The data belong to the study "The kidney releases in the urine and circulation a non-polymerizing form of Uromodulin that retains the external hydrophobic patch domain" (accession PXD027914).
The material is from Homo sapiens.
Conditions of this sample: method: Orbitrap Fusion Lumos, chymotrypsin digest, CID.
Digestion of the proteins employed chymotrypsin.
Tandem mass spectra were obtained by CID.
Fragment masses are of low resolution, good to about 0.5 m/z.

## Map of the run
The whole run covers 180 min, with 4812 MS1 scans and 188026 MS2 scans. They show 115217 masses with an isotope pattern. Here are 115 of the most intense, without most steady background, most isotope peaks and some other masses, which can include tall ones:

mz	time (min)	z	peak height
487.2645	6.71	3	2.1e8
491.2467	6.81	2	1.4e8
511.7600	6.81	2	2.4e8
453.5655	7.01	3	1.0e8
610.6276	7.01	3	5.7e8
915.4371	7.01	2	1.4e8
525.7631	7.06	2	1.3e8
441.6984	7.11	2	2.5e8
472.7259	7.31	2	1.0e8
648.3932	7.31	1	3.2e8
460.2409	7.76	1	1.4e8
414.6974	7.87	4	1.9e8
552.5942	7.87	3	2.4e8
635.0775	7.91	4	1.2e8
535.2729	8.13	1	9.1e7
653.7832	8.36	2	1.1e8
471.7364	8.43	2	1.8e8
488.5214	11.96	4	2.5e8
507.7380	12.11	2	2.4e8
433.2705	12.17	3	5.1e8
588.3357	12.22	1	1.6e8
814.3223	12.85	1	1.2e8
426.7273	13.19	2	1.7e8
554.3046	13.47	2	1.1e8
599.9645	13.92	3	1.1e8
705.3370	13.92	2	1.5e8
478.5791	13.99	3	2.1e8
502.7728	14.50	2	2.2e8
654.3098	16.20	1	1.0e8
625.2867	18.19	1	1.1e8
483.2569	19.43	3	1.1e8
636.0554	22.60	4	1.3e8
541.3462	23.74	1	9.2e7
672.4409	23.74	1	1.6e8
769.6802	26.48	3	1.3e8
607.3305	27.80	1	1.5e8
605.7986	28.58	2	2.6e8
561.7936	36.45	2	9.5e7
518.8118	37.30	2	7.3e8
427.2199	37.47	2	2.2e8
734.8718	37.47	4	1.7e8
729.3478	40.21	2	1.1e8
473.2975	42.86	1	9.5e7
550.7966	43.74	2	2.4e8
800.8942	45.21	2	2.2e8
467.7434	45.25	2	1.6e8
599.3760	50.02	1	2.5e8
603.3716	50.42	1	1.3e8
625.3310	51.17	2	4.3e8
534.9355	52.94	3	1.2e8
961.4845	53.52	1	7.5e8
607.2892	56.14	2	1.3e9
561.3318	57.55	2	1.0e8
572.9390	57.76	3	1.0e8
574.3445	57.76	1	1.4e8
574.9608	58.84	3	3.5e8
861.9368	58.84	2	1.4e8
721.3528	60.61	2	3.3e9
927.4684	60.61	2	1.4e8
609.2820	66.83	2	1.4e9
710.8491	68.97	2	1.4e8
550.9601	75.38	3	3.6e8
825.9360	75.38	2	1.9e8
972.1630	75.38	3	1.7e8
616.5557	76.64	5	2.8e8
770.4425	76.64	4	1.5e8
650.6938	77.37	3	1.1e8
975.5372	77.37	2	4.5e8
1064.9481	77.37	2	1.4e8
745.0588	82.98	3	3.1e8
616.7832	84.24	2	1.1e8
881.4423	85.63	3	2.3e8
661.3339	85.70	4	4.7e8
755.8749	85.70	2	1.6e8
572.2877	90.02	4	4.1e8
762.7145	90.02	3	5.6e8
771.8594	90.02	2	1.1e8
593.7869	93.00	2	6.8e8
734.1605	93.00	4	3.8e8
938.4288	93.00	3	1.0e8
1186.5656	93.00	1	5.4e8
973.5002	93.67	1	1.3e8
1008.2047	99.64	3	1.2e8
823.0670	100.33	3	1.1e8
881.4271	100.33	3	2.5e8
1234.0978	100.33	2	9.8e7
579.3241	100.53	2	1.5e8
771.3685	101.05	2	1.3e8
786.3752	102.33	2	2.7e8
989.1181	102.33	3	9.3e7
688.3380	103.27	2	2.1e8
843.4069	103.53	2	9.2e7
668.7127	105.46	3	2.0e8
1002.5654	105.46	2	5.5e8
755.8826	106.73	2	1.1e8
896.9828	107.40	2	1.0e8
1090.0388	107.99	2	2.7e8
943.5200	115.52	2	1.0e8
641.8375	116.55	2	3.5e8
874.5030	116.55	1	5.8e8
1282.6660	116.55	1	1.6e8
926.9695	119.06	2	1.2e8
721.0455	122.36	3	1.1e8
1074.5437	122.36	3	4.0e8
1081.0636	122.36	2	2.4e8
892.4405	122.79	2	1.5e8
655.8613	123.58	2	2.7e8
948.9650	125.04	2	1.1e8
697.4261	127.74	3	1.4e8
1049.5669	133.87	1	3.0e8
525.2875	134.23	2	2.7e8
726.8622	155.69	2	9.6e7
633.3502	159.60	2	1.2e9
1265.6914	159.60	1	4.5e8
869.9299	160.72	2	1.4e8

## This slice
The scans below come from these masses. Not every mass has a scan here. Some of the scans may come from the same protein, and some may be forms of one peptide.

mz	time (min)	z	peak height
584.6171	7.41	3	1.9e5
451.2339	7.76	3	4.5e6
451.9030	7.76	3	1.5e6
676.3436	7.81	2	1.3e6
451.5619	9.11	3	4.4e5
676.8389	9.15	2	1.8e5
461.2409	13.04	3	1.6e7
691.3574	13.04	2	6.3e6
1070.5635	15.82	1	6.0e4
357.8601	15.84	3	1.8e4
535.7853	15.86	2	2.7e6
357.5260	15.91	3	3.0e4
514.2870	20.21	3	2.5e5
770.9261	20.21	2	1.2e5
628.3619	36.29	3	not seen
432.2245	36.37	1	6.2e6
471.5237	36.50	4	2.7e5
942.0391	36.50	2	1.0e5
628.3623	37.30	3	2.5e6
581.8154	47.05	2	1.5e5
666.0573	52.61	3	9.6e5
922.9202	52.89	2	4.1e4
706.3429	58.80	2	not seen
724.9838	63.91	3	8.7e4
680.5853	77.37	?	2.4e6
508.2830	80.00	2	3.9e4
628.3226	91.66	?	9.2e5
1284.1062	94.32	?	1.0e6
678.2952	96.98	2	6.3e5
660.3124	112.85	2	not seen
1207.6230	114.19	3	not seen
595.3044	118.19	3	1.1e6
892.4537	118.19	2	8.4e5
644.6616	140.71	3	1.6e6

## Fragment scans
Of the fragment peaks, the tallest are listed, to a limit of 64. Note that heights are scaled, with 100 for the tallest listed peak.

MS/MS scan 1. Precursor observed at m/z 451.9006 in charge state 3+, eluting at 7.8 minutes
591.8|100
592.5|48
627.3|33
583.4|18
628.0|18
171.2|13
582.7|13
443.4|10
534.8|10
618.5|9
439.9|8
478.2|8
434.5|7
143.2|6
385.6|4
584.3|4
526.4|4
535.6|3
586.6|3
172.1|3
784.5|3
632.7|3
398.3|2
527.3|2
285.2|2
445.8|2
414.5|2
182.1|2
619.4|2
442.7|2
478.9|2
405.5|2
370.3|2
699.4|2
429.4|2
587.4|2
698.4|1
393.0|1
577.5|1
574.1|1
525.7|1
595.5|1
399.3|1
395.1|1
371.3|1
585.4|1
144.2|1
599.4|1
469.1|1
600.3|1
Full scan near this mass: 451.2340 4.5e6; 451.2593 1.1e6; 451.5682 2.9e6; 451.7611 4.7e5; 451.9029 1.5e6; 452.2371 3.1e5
Sequences that fit:
- VANIKQ(+0.98)DGSEKY isolated at M+1	tentative
- VAN(+0.98)IKQDGSEKY isolated at M+1	doubtful
Peak identities (first sequence):
143.2: a2
171.2: b2
182.1: y1
285.2: b3
398.3: b4
445.8: p-H2O+++
478.2: y8++
534.8: y9++
583.4: y5
584.3: y5 iso1
586.6: b11++
591.8: y10++
618.5: y11-H2O++
627.3: y11++
698.4: y6

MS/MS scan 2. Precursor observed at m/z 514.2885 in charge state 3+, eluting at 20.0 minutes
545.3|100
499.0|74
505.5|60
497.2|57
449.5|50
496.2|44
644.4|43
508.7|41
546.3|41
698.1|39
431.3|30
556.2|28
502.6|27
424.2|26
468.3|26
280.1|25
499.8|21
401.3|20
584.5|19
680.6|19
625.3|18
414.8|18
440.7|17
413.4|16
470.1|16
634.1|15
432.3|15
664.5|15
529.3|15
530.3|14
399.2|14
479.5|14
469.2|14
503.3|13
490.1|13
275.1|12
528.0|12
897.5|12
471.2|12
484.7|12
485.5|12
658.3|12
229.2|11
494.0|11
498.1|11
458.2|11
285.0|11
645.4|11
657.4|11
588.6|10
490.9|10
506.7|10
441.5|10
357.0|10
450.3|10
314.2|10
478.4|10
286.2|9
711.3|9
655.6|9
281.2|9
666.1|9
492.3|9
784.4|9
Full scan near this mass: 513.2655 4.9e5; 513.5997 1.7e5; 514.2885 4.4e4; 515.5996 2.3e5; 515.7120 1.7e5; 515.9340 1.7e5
Sequences that fit:
- VNKEIQNAVNGVKQ	confident
Peak identities:
275.1: y2
314.2: a3
357.0: b6++
431.3: y4
449.5: b8++
479.5: y9++
499.0: b9++
508.7: p-H2O+++
545.3: y5
546.3: y5 iso1
556.2: b10++
584.5: b11++ or b5
634.1: b12++
644.4: y6
645.4: y6 iso1
664.5: y12++
698.1: b13++
897.5: b8

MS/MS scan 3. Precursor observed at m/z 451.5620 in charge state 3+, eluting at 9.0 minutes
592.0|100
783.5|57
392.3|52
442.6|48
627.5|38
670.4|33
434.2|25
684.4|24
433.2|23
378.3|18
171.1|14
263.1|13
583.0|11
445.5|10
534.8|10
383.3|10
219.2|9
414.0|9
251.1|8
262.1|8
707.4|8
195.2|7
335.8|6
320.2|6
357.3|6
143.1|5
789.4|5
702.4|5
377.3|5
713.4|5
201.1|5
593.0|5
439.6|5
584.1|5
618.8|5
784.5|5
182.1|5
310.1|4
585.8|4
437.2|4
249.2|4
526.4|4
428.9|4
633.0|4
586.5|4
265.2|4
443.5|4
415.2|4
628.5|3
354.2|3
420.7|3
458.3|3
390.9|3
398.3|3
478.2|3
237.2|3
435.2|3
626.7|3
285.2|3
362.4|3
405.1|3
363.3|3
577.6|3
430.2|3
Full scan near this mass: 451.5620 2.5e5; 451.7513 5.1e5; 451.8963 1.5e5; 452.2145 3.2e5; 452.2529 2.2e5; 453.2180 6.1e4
Sequences that fit:
- VANIKQ(+0.98)DGSEKY	fairly confident
Peak identities:
171.1: b2
182.1: y1
285.2: b3
310.1: y2
398.3: b4
414.0: y7++ or b8++
445.5: p-H2O+++
478.2: y8++
534.8: y9++
583.0: y10-H2O++ or y5
592.0: y10++
627.5: y11++

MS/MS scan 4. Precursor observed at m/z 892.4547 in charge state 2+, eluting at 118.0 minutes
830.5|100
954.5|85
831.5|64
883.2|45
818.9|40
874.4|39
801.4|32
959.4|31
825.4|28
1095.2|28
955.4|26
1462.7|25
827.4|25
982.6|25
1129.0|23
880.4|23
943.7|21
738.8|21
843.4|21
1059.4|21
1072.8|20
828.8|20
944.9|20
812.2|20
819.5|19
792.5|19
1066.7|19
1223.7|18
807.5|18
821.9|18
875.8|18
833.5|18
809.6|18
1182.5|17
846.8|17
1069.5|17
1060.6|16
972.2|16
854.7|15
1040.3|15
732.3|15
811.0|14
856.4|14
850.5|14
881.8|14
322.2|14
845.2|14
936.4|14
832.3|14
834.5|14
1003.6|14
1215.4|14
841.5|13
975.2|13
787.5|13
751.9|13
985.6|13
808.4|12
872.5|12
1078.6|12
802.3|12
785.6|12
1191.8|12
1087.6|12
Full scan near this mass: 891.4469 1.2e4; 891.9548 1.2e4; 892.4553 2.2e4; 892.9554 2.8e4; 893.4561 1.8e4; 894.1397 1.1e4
Sequences that fit:
- SRASSIIDELFQDRF	confident
Peak identities:
322.2: y2
807.5: y6-H2O
825.4: y6
830.5: b8
831.5: b8 iso1
883.2: p-H2O++
936.4: y7-H2O
954.5: y7
955.4: y7 iso1
959.4: b9
1069.5: y8
1182.5: y9
1462.7: b13

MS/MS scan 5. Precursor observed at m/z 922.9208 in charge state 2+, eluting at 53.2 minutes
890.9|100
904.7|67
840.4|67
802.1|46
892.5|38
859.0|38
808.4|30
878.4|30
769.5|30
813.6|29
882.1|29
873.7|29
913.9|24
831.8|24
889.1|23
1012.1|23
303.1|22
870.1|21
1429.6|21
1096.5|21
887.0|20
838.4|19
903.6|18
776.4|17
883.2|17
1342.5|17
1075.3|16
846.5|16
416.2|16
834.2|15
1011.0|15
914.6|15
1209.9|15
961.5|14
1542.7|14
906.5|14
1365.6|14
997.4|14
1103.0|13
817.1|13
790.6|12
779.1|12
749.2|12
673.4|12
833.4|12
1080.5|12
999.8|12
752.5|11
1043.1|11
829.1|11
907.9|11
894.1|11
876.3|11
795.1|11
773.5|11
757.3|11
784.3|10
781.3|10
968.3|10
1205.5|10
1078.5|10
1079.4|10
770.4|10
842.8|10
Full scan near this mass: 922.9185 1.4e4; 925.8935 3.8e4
Sequences that fit:
- LEM(+15.99)IHEAQQAM(+15.99)DIHF	confident
Peak identities:
303.1: y2
416.2: y3
749.2: y6
802.1: y13++
840.4: b7
913.9: p-H2O++
968.3: b8
1078.5: b9-H2O
1079.4: b9-NH3
1096.5: b9
1205.5: y10
1342.5: y11
1429.6: b12
1542.7: b13

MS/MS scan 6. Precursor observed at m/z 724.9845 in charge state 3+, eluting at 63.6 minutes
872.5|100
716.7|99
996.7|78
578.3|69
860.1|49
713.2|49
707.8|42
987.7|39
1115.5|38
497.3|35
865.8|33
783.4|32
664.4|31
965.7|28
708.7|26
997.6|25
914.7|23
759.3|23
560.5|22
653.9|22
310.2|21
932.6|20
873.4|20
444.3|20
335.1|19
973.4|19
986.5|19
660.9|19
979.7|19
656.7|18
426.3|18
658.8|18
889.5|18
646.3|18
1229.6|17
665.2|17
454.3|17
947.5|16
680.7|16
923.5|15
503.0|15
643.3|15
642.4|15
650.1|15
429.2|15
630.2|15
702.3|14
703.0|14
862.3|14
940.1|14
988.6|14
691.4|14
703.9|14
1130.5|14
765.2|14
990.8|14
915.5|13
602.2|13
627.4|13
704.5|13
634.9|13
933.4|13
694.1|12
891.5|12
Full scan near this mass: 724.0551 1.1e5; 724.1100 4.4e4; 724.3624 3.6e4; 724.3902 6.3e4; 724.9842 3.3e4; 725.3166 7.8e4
Sequences that fit:
- DQTVSDNELQEMSNQGSKY	confident
Peak identities:
310.2: y2
426.3: b4-H2O
444.3: b4
454.3: y4
630.2: b11++
643.3: y11++
646.3: b6
707.8: y12++
783.4: y7
865.8: y15++
872.5: b8-NH3
873.4: b8-NH3 iso1
889.5: b8
932.6: b17++
965.7: y17++
987.7: b18-H2O++
996.7: b18++
1130.5: b10

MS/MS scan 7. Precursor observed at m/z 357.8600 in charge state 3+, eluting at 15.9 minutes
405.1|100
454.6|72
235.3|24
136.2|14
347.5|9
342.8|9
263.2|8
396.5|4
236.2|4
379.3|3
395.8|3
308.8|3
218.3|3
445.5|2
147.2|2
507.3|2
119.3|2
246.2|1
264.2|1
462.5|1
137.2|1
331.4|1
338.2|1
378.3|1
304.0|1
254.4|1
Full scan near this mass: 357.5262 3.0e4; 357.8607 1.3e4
Sequences that fit:
- YVDSVKGRF isolated at M+1	confident
Peak identities:
136.2: Imm-Y
235.3: a2
263.2: b2
347.5: y6++
379.3: y3
395.8: y7-H2O++
405.1: y7++
454.6: y8++

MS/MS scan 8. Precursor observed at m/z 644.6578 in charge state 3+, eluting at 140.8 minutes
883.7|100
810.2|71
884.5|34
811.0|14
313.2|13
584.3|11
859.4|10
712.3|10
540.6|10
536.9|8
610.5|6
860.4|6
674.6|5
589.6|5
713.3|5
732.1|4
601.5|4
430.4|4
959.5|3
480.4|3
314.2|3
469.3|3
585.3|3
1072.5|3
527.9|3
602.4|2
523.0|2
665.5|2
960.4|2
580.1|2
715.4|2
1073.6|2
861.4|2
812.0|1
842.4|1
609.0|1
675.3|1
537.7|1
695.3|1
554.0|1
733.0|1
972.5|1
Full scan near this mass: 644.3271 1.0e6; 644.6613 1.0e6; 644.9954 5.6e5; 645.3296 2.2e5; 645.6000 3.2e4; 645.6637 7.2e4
Sequences that fit:
- SRASSIIDELFQDRFF isolated at M+1	leaning
- SRASSIIDELFQ(+0.98)DRFF	doubtful
The 1 Da shift has two readings: isotope or deamidation.
Peak identities (first sequence):
313.2: y2
430.4: y6++
469.3: y3
480.4: b9++
527.9: b10-H2O++
536.9: b10++
540.6: b14+++
584.3: y4
601.5: b11-H2O++
610.5: b11++
674.6: b12++
712.3: y5
713.3: y5 iso1
715.4: b7
732.1: b13++
810.2: b14++
859.4: y6
860.4: y6 iso1
883.7: b15++
959.5: b9
960.4: b9 iso1
972.5: y7
1072.5: b10
1073.6: b10 iso1

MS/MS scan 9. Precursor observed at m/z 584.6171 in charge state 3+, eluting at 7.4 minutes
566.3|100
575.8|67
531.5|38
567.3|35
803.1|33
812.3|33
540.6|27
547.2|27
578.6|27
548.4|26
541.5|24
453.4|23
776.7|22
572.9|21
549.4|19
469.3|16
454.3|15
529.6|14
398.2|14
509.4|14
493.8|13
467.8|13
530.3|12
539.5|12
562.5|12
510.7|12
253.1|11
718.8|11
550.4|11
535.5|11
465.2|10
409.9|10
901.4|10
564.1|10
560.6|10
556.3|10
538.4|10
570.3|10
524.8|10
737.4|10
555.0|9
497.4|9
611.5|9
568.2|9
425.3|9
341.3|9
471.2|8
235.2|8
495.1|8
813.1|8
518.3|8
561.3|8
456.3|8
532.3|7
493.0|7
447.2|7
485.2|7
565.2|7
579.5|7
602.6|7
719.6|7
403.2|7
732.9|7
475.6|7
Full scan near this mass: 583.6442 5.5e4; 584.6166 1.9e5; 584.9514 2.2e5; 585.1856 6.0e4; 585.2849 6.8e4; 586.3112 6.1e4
Sequences that fit:
- RMKDQC(+57.02)DKC(+57.02)REIL	tentative
Peak identities:
398.2: b3-H2O
409.9: y6++
530.3: y4
531.5: b8++ or b4
547.2: y8++
611.5: y9++
732.9: y11++

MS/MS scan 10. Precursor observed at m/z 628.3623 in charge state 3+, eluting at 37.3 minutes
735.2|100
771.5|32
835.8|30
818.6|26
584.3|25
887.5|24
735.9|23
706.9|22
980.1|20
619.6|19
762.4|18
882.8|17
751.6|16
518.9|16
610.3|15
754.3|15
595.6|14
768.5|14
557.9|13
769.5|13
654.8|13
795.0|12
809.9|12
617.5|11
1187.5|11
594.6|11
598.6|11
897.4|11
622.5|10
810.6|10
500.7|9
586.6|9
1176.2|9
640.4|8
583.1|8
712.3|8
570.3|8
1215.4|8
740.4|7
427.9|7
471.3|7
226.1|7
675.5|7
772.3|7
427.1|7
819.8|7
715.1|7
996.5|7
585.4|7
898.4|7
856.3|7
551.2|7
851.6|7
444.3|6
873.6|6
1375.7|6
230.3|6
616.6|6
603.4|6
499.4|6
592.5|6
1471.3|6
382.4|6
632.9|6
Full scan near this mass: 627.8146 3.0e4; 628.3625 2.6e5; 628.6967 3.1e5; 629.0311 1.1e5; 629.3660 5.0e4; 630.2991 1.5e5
Against scan 2, the neutral mass is about 342.22 Da heavier. The peaks in common include that scan's b8. Shifted by that mass, divided by the ion's charge: that scan's y2 to 617.5 (y5 here), y5 to 887.5 (y8 here), y12++ to 835.8 (y15++ here).
Sequences that fit:
- VNKEIQNAVNGVKQIKT	confident
Peak identities:
230.3: y2-H2O
444.3: y8++
584.3: b5 or b11++
586.6: y11++
595.6: y16+++
617.5: y5
622.5: p-H2O+++
706.9: y13++
712.3: b6
762.4: b14++ or y14-H2O++
771.5: y14++
809.9: b15-NH3++ or b15-H2O++
818.6: b15++
835.8: y15++
873.6: b16-H2O++
882.8: b16++
887.5: y8
897.4: b8
898.4: b8 iso1
996.5: b9

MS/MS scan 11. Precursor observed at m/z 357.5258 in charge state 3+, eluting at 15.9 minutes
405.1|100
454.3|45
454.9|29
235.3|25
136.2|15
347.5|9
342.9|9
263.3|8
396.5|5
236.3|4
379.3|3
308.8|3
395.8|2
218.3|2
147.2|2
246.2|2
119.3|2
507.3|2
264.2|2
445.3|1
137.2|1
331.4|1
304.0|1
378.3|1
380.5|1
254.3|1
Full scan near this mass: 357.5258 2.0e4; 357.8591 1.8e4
Sequences that fit:
- YVDSVKGRF	confident
Peak identities:
136.2: Imm-Y
235.3: a2
263.3: b2
347.5: y6++
379.3: y3
380.5: y3 iso1
395.8: y7-H2O++
405.1: y7++
454.3: y8++

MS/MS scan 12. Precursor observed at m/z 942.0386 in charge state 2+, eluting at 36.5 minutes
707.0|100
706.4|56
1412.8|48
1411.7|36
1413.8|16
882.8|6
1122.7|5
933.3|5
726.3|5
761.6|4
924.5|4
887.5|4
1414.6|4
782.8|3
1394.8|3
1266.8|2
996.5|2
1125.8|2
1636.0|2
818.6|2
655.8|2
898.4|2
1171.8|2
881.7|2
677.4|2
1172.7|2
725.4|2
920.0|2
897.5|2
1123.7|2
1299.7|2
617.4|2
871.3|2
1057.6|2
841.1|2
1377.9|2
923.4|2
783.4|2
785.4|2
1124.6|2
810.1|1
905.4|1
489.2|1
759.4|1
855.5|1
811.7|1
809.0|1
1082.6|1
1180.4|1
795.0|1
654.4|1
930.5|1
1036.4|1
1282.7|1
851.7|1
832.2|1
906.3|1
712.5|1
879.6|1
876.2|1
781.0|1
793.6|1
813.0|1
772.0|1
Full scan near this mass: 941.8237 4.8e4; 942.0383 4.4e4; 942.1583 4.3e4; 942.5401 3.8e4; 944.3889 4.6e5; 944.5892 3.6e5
The same neutral mass as scan 10, at another charge. Recurring here: scan 10's b9, b15++, b16++, y8 and y13++.
Sequences that fit:
- VNKEIQNAVNGVKQIKT	confident
Peak identities:
707.0: y13++
818.6: b15++
882.8: b16++
887.5: y8
933.3: p-H2O++
996.5: b9
1171.8: y11
1172.7: y11 iso1
1266.8: b12
1412.8: y13
1413.8: y13 iso1
1636.0: b15

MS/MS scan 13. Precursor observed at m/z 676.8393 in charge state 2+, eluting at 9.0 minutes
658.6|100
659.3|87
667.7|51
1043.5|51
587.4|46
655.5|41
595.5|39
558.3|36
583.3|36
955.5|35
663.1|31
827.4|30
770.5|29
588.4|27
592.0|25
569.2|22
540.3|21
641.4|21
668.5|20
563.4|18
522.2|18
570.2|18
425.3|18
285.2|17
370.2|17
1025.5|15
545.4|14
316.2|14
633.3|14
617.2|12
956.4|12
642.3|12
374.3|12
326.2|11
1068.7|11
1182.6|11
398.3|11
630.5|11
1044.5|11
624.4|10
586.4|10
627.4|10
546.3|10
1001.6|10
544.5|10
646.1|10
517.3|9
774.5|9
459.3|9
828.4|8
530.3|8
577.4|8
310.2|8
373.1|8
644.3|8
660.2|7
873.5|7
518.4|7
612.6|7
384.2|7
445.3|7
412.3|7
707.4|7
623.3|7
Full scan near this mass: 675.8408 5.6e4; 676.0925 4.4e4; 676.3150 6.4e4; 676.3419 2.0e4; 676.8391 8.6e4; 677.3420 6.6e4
The same neutral mass as scan 3, in a different charge state and at about the same time. The peaks in common include that scan's b3, b4, y2 and y10++.
Sequences that fit:
- VANIKQ(+0.98)DGSEKY	confident
Peak identities:
285.2: b3
310.2: y2
370.2: a4
398.3: b4
583.3: y5
586.4: b11++
592.0: y10++
627.4: y11++ or a6
655.5: b6
667.7: p-H2O++
770.5: b7
827.4: y7
828.4: y7 iso1
955.5: y8
956.4: y8 iso1
1025.5: b10-H2O
1043.5: b10
1044.5: b10 iso1
1068.7: y9
1182.6: y10

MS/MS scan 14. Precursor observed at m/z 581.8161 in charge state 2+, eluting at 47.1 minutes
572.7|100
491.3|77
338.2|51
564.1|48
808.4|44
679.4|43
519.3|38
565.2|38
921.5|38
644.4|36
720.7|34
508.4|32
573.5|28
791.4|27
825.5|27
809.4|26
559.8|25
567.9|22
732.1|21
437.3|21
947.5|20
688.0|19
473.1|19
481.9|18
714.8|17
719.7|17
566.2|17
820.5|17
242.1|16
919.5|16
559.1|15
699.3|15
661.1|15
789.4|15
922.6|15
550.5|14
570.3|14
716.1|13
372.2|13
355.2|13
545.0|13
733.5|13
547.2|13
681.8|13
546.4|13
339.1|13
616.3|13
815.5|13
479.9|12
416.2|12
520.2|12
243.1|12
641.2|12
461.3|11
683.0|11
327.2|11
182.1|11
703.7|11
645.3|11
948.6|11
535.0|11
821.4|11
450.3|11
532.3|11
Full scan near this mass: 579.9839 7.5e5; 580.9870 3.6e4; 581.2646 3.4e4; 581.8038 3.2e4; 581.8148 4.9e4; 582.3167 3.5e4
Sequences that fit:
- AGILENGAVRY	confident
Peak identities:
182.1: y1
242.1: b3
327.2: a4
338.2: y2
355.2: b4
437.3: y3
461.3: y8++
508.4: y4
546.4: y10++
572.7: p-H2O++
679.4: y6
791.4: y7-NH3
808.4: y7
809.4: y7 iso1
825.5: b9
921.5: y8
922.6: y8 iso1

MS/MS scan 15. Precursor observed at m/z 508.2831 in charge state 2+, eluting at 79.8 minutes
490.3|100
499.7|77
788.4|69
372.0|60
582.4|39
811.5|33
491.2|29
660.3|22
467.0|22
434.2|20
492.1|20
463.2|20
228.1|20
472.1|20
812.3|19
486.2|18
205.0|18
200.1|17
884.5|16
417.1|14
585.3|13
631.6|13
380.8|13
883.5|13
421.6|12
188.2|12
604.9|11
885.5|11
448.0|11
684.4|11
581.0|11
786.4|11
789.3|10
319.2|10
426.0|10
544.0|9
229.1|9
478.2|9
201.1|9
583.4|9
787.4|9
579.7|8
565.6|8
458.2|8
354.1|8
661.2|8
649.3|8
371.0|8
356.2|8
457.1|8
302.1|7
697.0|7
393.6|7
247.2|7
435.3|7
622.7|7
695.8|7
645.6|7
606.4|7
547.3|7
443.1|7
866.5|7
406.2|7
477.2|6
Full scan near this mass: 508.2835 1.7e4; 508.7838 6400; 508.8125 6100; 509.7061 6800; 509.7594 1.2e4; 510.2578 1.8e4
Sequences that fit:
- NLKLLDNW	fairly confident
Peak identities:
200.1: a2
205.0: y1
228.1: b2
302.1: y2-NH3
319.2: y2
356.2: b3
406.2: b7++
417.1: y3-NH3
434.2: y3
435.3: y3 iso1
547.3: y4
582.4: b5
583.4: b5 iso1
660.3: y5
661.2: y5 iso1
788.4: y6
789.3: y6 iso1
811.5: b7
812.3: b7 iso1
883.5: y7-H2O
884.5: y7-NH3
885.5: y7-NH3 iso1

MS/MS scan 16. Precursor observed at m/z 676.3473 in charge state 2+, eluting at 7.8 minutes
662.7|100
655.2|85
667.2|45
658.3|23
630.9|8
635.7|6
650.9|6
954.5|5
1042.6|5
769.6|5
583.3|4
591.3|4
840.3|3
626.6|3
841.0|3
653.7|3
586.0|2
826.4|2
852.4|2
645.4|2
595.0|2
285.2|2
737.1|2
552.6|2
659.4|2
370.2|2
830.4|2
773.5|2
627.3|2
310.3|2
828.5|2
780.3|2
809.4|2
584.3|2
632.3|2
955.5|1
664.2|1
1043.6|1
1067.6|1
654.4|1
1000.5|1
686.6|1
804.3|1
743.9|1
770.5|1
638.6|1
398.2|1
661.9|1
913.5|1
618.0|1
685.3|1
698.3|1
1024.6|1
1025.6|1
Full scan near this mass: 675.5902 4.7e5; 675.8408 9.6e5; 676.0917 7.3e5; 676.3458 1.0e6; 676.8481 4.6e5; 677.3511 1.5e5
Against scan 13, the neutral mass is about 0.98 Da lighter. Recurring here: that scan's b3, b11++ and y5.
Sequences that fit:
- VANIKQDGSEKY	confident
Peak identities:
285.2: b3
583.3: y5
584.3: y5 iso1
586.0: b11++
591.3: y10++
667.2: p-H2O++
769.6: b7
770.5: b7 iso1
954.5: y8
955.5: y8 iso1
1042.6: b10
1043.6: b10 iso1

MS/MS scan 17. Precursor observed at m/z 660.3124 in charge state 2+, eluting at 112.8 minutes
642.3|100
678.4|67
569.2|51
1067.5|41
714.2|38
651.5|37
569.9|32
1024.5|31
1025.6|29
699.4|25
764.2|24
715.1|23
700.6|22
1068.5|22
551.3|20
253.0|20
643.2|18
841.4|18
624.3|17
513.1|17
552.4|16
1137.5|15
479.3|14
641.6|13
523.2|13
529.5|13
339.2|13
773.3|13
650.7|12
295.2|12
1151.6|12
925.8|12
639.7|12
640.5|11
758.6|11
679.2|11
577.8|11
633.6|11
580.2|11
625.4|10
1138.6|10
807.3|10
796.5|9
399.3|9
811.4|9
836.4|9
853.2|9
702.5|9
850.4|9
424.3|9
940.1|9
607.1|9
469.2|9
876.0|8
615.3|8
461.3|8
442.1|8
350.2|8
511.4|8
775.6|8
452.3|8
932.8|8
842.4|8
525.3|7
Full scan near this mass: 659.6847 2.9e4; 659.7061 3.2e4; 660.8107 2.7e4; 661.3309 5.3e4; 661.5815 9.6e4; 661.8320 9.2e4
Sequences that fit:
- TTFEYPNTISF	confident
Peak identities:
253.0: y2
350.2: b3
461.3: b4-H2O
479.3: b4
624.3: b5-H2O
642.3: b5
643.2: b5 iso1
651.5: p-H2O++
678.4: y6
679.2: y6 iso1
836.4: b7-NH3
841.4: y7
842.4: y7 iso1
1067.5: b9
1068.5: b9 iso1
1137.5: b10-NH3
1138.6: b10-NH3 iso1

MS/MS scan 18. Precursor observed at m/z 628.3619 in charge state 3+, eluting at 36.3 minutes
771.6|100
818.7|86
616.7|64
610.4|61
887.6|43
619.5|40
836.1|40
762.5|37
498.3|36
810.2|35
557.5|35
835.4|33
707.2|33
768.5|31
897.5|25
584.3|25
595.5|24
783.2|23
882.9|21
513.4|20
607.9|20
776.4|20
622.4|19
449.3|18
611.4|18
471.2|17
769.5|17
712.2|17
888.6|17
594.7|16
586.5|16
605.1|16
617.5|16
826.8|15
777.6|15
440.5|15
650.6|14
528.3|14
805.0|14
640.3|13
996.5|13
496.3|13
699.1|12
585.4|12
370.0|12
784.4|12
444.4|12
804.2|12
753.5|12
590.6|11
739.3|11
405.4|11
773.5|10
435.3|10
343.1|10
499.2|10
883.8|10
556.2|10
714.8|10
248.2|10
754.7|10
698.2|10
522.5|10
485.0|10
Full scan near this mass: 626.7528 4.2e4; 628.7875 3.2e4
The same precursor as scan 10. The peaks in common include that scan's b15++, y5, y8, y8++, y11++, y13++, y14++ and y15++.
Sequences that fit:
- VNKEIQNAVNGVKQIKT	confident
Peak identities:
248.2: y2
444.4: y8++
449.3: b8++
471.2: b4
557.5: y15+++
584.3: b5 or b11++
586.5: y11++
617.5: y5
650.6: y12++
707.2: y13++
771.6: y14++
773.5: y7
818.7: b15++
835.4: y15++
887.6: y8
888.6: y8 iso1
897.5: b8
996.5: b9

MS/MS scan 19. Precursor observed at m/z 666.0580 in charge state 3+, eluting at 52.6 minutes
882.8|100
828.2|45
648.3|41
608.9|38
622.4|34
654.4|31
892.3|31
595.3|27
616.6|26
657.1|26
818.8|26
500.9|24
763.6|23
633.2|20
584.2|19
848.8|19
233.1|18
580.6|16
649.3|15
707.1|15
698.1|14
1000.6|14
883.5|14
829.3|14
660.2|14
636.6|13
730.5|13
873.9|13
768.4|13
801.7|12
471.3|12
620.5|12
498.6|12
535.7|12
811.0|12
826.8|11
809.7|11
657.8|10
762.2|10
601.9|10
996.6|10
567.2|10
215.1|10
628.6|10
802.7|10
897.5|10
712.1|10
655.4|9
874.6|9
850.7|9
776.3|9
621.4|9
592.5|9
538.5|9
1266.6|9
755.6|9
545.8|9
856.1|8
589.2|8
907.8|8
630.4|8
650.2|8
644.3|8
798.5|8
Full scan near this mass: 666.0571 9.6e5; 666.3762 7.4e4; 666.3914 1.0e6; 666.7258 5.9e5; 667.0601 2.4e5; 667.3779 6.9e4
Relative to scan 10, the neutral mass is about 113.09 Da heavier. Recurring here: scan 10's b8, b9 and b16++. Shifted by that mass, divided by the ion's charge: that scan's y5 to 730.5 (y6 here), y8 to 1000.6 (y9 here), y8++ to 500.9 (y9++ here), y13++ to 763.6 (y14++ here), y14++ to 828.2 (y15++ here).
Sequences that fit:
- VNKEIQNAVNGVKQIKTL	confident
Peak identities:
215.1: y2-H2O
233.1: y2
471.3: b4
498.6: b9++
500.9: y9++
567.2: b5-NH3
584.2: b5 or b11++
595.3: y16+++
622.4: b17+++
660.2: p-H2O+++
698.1: b13++ or y13-H2O++
707.1: y13++
730.5: y6
762.2: b14++
763.6: y14++
828.2: y15++
882.8: b16++
892.3: y16++
897.5: b8
996.6: b9
1000.6: y9
1266.6: b12

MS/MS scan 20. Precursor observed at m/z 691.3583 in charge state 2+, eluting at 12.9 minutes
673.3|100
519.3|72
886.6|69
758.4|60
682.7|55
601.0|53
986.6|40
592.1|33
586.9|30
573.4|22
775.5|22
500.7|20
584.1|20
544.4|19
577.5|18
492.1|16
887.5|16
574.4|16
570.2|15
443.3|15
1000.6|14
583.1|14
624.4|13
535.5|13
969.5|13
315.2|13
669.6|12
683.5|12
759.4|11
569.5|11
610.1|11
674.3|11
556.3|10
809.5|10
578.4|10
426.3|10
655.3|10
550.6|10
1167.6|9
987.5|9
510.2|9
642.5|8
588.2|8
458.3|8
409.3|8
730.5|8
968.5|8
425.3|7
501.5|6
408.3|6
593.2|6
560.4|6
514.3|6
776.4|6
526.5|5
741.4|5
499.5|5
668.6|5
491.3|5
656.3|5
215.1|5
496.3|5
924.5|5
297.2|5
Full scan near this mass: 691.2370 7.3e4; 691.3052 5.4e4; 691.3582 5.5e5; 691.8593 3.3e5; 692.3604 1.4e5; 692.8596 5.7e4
Sequences that fit:
- TISRDNAKNSLY	confident
Peak identities:
215.1: b2
458.3: b4
496.3: y4
544.4: b10++
556.3: b5-NH3
573.4: b5
601.0: b11++
624.4: y5
682.7: p-H2O++
741.4: b7-NH3
758.4: b7
759.4: b7 iso1
809.5: y7
886.6: b8
887.5: b8 iso1
924.5: y8
1000.6: b9
1167.6: y10

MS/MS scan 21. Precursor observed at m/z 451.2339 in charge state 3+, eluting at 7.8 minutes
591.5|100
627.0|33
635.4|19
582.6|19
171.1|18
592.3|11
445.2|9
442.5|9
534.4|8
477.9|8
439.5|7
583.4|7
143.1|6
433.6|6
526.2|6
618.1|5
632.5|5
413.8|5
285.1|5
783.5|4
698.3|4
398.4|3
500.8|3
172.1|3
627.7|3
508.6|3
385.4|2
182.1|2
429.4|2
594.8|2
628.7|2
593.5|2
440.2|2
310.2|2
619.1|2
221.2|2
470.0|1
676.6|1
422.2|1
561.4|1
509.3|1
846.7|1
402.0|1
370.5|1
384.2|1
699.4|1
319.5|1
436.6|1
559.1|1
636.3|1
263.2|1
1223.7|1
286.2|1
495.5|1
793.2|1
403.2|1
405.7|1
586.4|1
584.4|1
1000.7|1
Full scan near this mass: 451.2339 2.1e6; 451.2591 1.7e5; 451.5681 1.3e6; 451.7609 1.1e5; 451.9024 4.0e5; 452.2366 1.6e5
Compared with scan 13, this peptide measures about 0.98 Da lighter. Shared peaks include scan 13's b3, b4 and y10++.
Sequences that fit:
- VANIKQDGSEKY	confident
Peak identities:
171.1: b2
182.1: y1
285.1: b3
385.4: b7++
398.4: b4
445.2: p-H2O+++
477.9: y8++
534.4: y9++
582.6: y10-H2O++
591.5: y10++
627.0: y11++
698.3: y6
699.4: y6 iso1

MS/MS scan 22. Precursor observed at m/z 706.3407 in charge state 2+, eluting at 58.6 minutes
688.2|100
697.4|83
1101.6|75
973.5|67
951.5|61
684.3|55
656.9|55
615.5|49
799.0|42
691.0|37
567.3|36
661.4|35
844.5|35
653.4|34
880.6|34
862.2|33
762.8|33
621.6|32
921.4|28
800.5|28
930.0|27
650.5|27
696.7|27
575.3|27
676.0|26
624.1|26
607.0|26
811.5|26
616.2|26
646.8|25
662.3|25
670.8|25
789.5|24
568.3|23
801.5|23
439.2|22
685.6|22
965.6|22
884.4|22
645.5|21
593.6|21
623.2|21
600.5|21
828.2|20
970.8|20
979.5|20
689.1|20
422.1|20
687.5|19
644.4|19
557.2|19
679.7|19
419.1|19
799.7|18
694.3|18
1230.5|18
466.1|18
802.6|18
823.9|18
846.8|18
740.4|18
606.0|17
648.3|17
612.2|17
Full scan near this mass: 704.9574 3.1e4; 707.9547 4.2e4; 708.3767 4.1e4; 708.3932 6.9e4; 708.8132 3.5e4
Sequences that fit:
- METVAEKALQEY	confident
Peak identities:
439.2: y3
623.2: y5
661.4: b6
697.4: p-H2O++
789.5: b7
880.6: y7
951.5: y8
973.5: b9
1101.6: b10

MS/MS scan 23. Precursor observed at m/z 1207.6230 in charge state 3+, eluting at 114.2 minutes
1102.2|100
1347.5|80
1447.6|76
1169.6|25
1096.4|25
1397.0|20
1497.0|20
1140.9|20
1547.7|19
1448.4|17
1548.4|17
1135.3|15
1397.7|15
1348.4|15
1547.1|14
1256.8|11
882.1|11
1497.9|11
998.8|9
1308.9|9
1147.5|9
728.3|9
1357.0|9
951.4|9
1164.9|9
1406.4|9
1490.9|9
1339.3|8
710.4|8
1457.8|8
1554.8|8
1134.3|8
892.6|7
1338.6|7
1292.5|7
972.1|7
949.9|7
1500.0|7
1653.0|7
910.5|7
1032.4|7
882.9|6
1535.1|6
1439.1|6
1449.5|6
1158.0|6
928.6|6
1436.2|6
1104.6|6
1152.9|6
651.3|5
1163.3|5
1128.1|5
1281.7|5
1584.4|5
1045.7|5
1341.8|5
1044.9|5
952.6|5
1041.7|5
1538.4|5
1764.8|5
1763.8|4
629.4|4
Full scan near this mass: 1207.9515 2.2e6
Sequences that fit:
- DSDPITVTVPVEVSRKNPKFMETVAEKALQEY	fairly confident
Peak identities:
629.4: b6
710.4: b7-H2O
728.3: b7
928.6: b9
951.4: y8
952.6: y8 iso1
1102.2: y29+++
1135.3: y19++
1147.5: b31+++
1169.6: y31+++
1347.5: y23++
1397.0: y24++
1447.6: y25++
1490.9: b27-H2O++
1497.0: y26++
1500.0: b27++
1538.4: y27-H2O++
1547.7: y27++

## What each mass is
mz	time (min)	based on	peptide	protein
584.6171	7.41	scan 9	RMKDQC(+57.02)DKC(+57.02)REIL (uncertain)	CLU, if the peptide is right
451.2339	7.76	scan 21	VANIKQDGSEKY	IGHV3-7
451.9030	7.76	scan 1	VANIKQ(+0.98)DGSEKY isolated at M+1 (uncertain)	IGHV3-7
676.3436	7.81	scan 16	VANIKQDGSEKY	IGHV3-7
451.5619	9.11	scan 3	VANIKQ(+0.98)DGSEKY	IGHV3-7
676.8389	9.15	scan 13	VANIKQ(+0.98)DGSEKY	IGHV3-7
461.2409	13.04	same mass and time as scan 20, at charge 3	TISRDNAKNSLY	IGHV3-7 (or a close relative)
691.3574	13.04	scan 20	TISRDNAKNSLY	IGHV3-7 (or a close relative)
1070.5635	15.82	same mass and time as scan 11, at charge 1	YVDSVKGRF	IGHV3-7
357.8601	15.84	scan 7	YVDSVKGRF isolated at M+1	IGHV3-7
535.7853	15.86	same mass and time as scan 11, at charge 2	YVDSVKGRF	IGHV3-7
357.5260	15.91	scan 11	YVDSVKGRF	IGHV3-7
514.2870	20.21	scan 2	VNKEIQNAVNGVKQ	CLU
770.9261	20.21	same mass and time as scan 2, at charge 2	VNKEIQNAVNGVKQ	CLU
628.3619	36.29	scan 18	VNKEIQNAVNGVKQIKT	CLU
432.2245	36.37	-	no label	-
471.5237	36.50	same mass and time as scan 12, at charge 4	VNKEIQNAVNGVKQIKT	CLU
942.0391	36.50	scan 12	VNKEIQNAVNGVKQIKT	CLU
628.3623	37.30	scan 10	VNKEIQNAVNGVKQIKT	CLU
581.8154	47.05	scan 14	AGILENGAVRY	APOH
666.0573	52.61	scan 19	VNKEIQNAVNGVKQIKTL	CLU
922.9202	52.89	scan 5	LEM(+15.99)IHEAQQAM(+15.99)DIHF	CLU
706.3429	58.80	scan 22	METVAEKALQEY	CLU
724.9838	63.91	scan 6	DQTVSDNELQEMSNQGSKY	CLU
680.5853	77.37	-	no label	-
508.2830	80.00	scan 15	NLKLLDNW	APOA1
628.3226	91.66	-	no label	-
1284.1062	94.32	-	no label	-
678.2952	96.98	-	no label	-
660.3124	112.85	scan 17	TTFEYPNTISF	APOH
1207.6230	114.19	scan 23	DSDPITVTVPVEVSRKNPKFMETVAEKALQEY	CLU
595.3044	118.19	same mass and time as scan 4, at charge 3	SRASSIIDELFQDRF	CLU
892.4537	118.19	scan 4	SRASSIIDELFQDRF	CLU
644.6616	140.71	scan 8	SRASSIIDELFQDRFF isolated at M+1 (uncertain)	CLU

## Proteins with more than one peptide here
- Scans 1, 3, 7, 11, 13, 16, 20 and 21: 3 peptides of Immunoglobulin heavy variable 3-7 (IGHV3-7, P01780). These scans cover residues 67-99 of its 117 residues. 1 of the peptides could also come from a close relative.
- Scans 2, 4, 5, 6, 8, 10, 12, 18, 19, 22 and 23: 9 peptides of Clusterin (CLU, P10909). These scans cover residues 23-59, 181-196, 248-262 and 411-442 of its 449 residues. Scan 9 may belong here too.
- Scans 14 and 17: 2 peptides of Beta-2-glycoprotein 1 (APOH, P02749). These scans cover residues 87-108 of its 345 residues.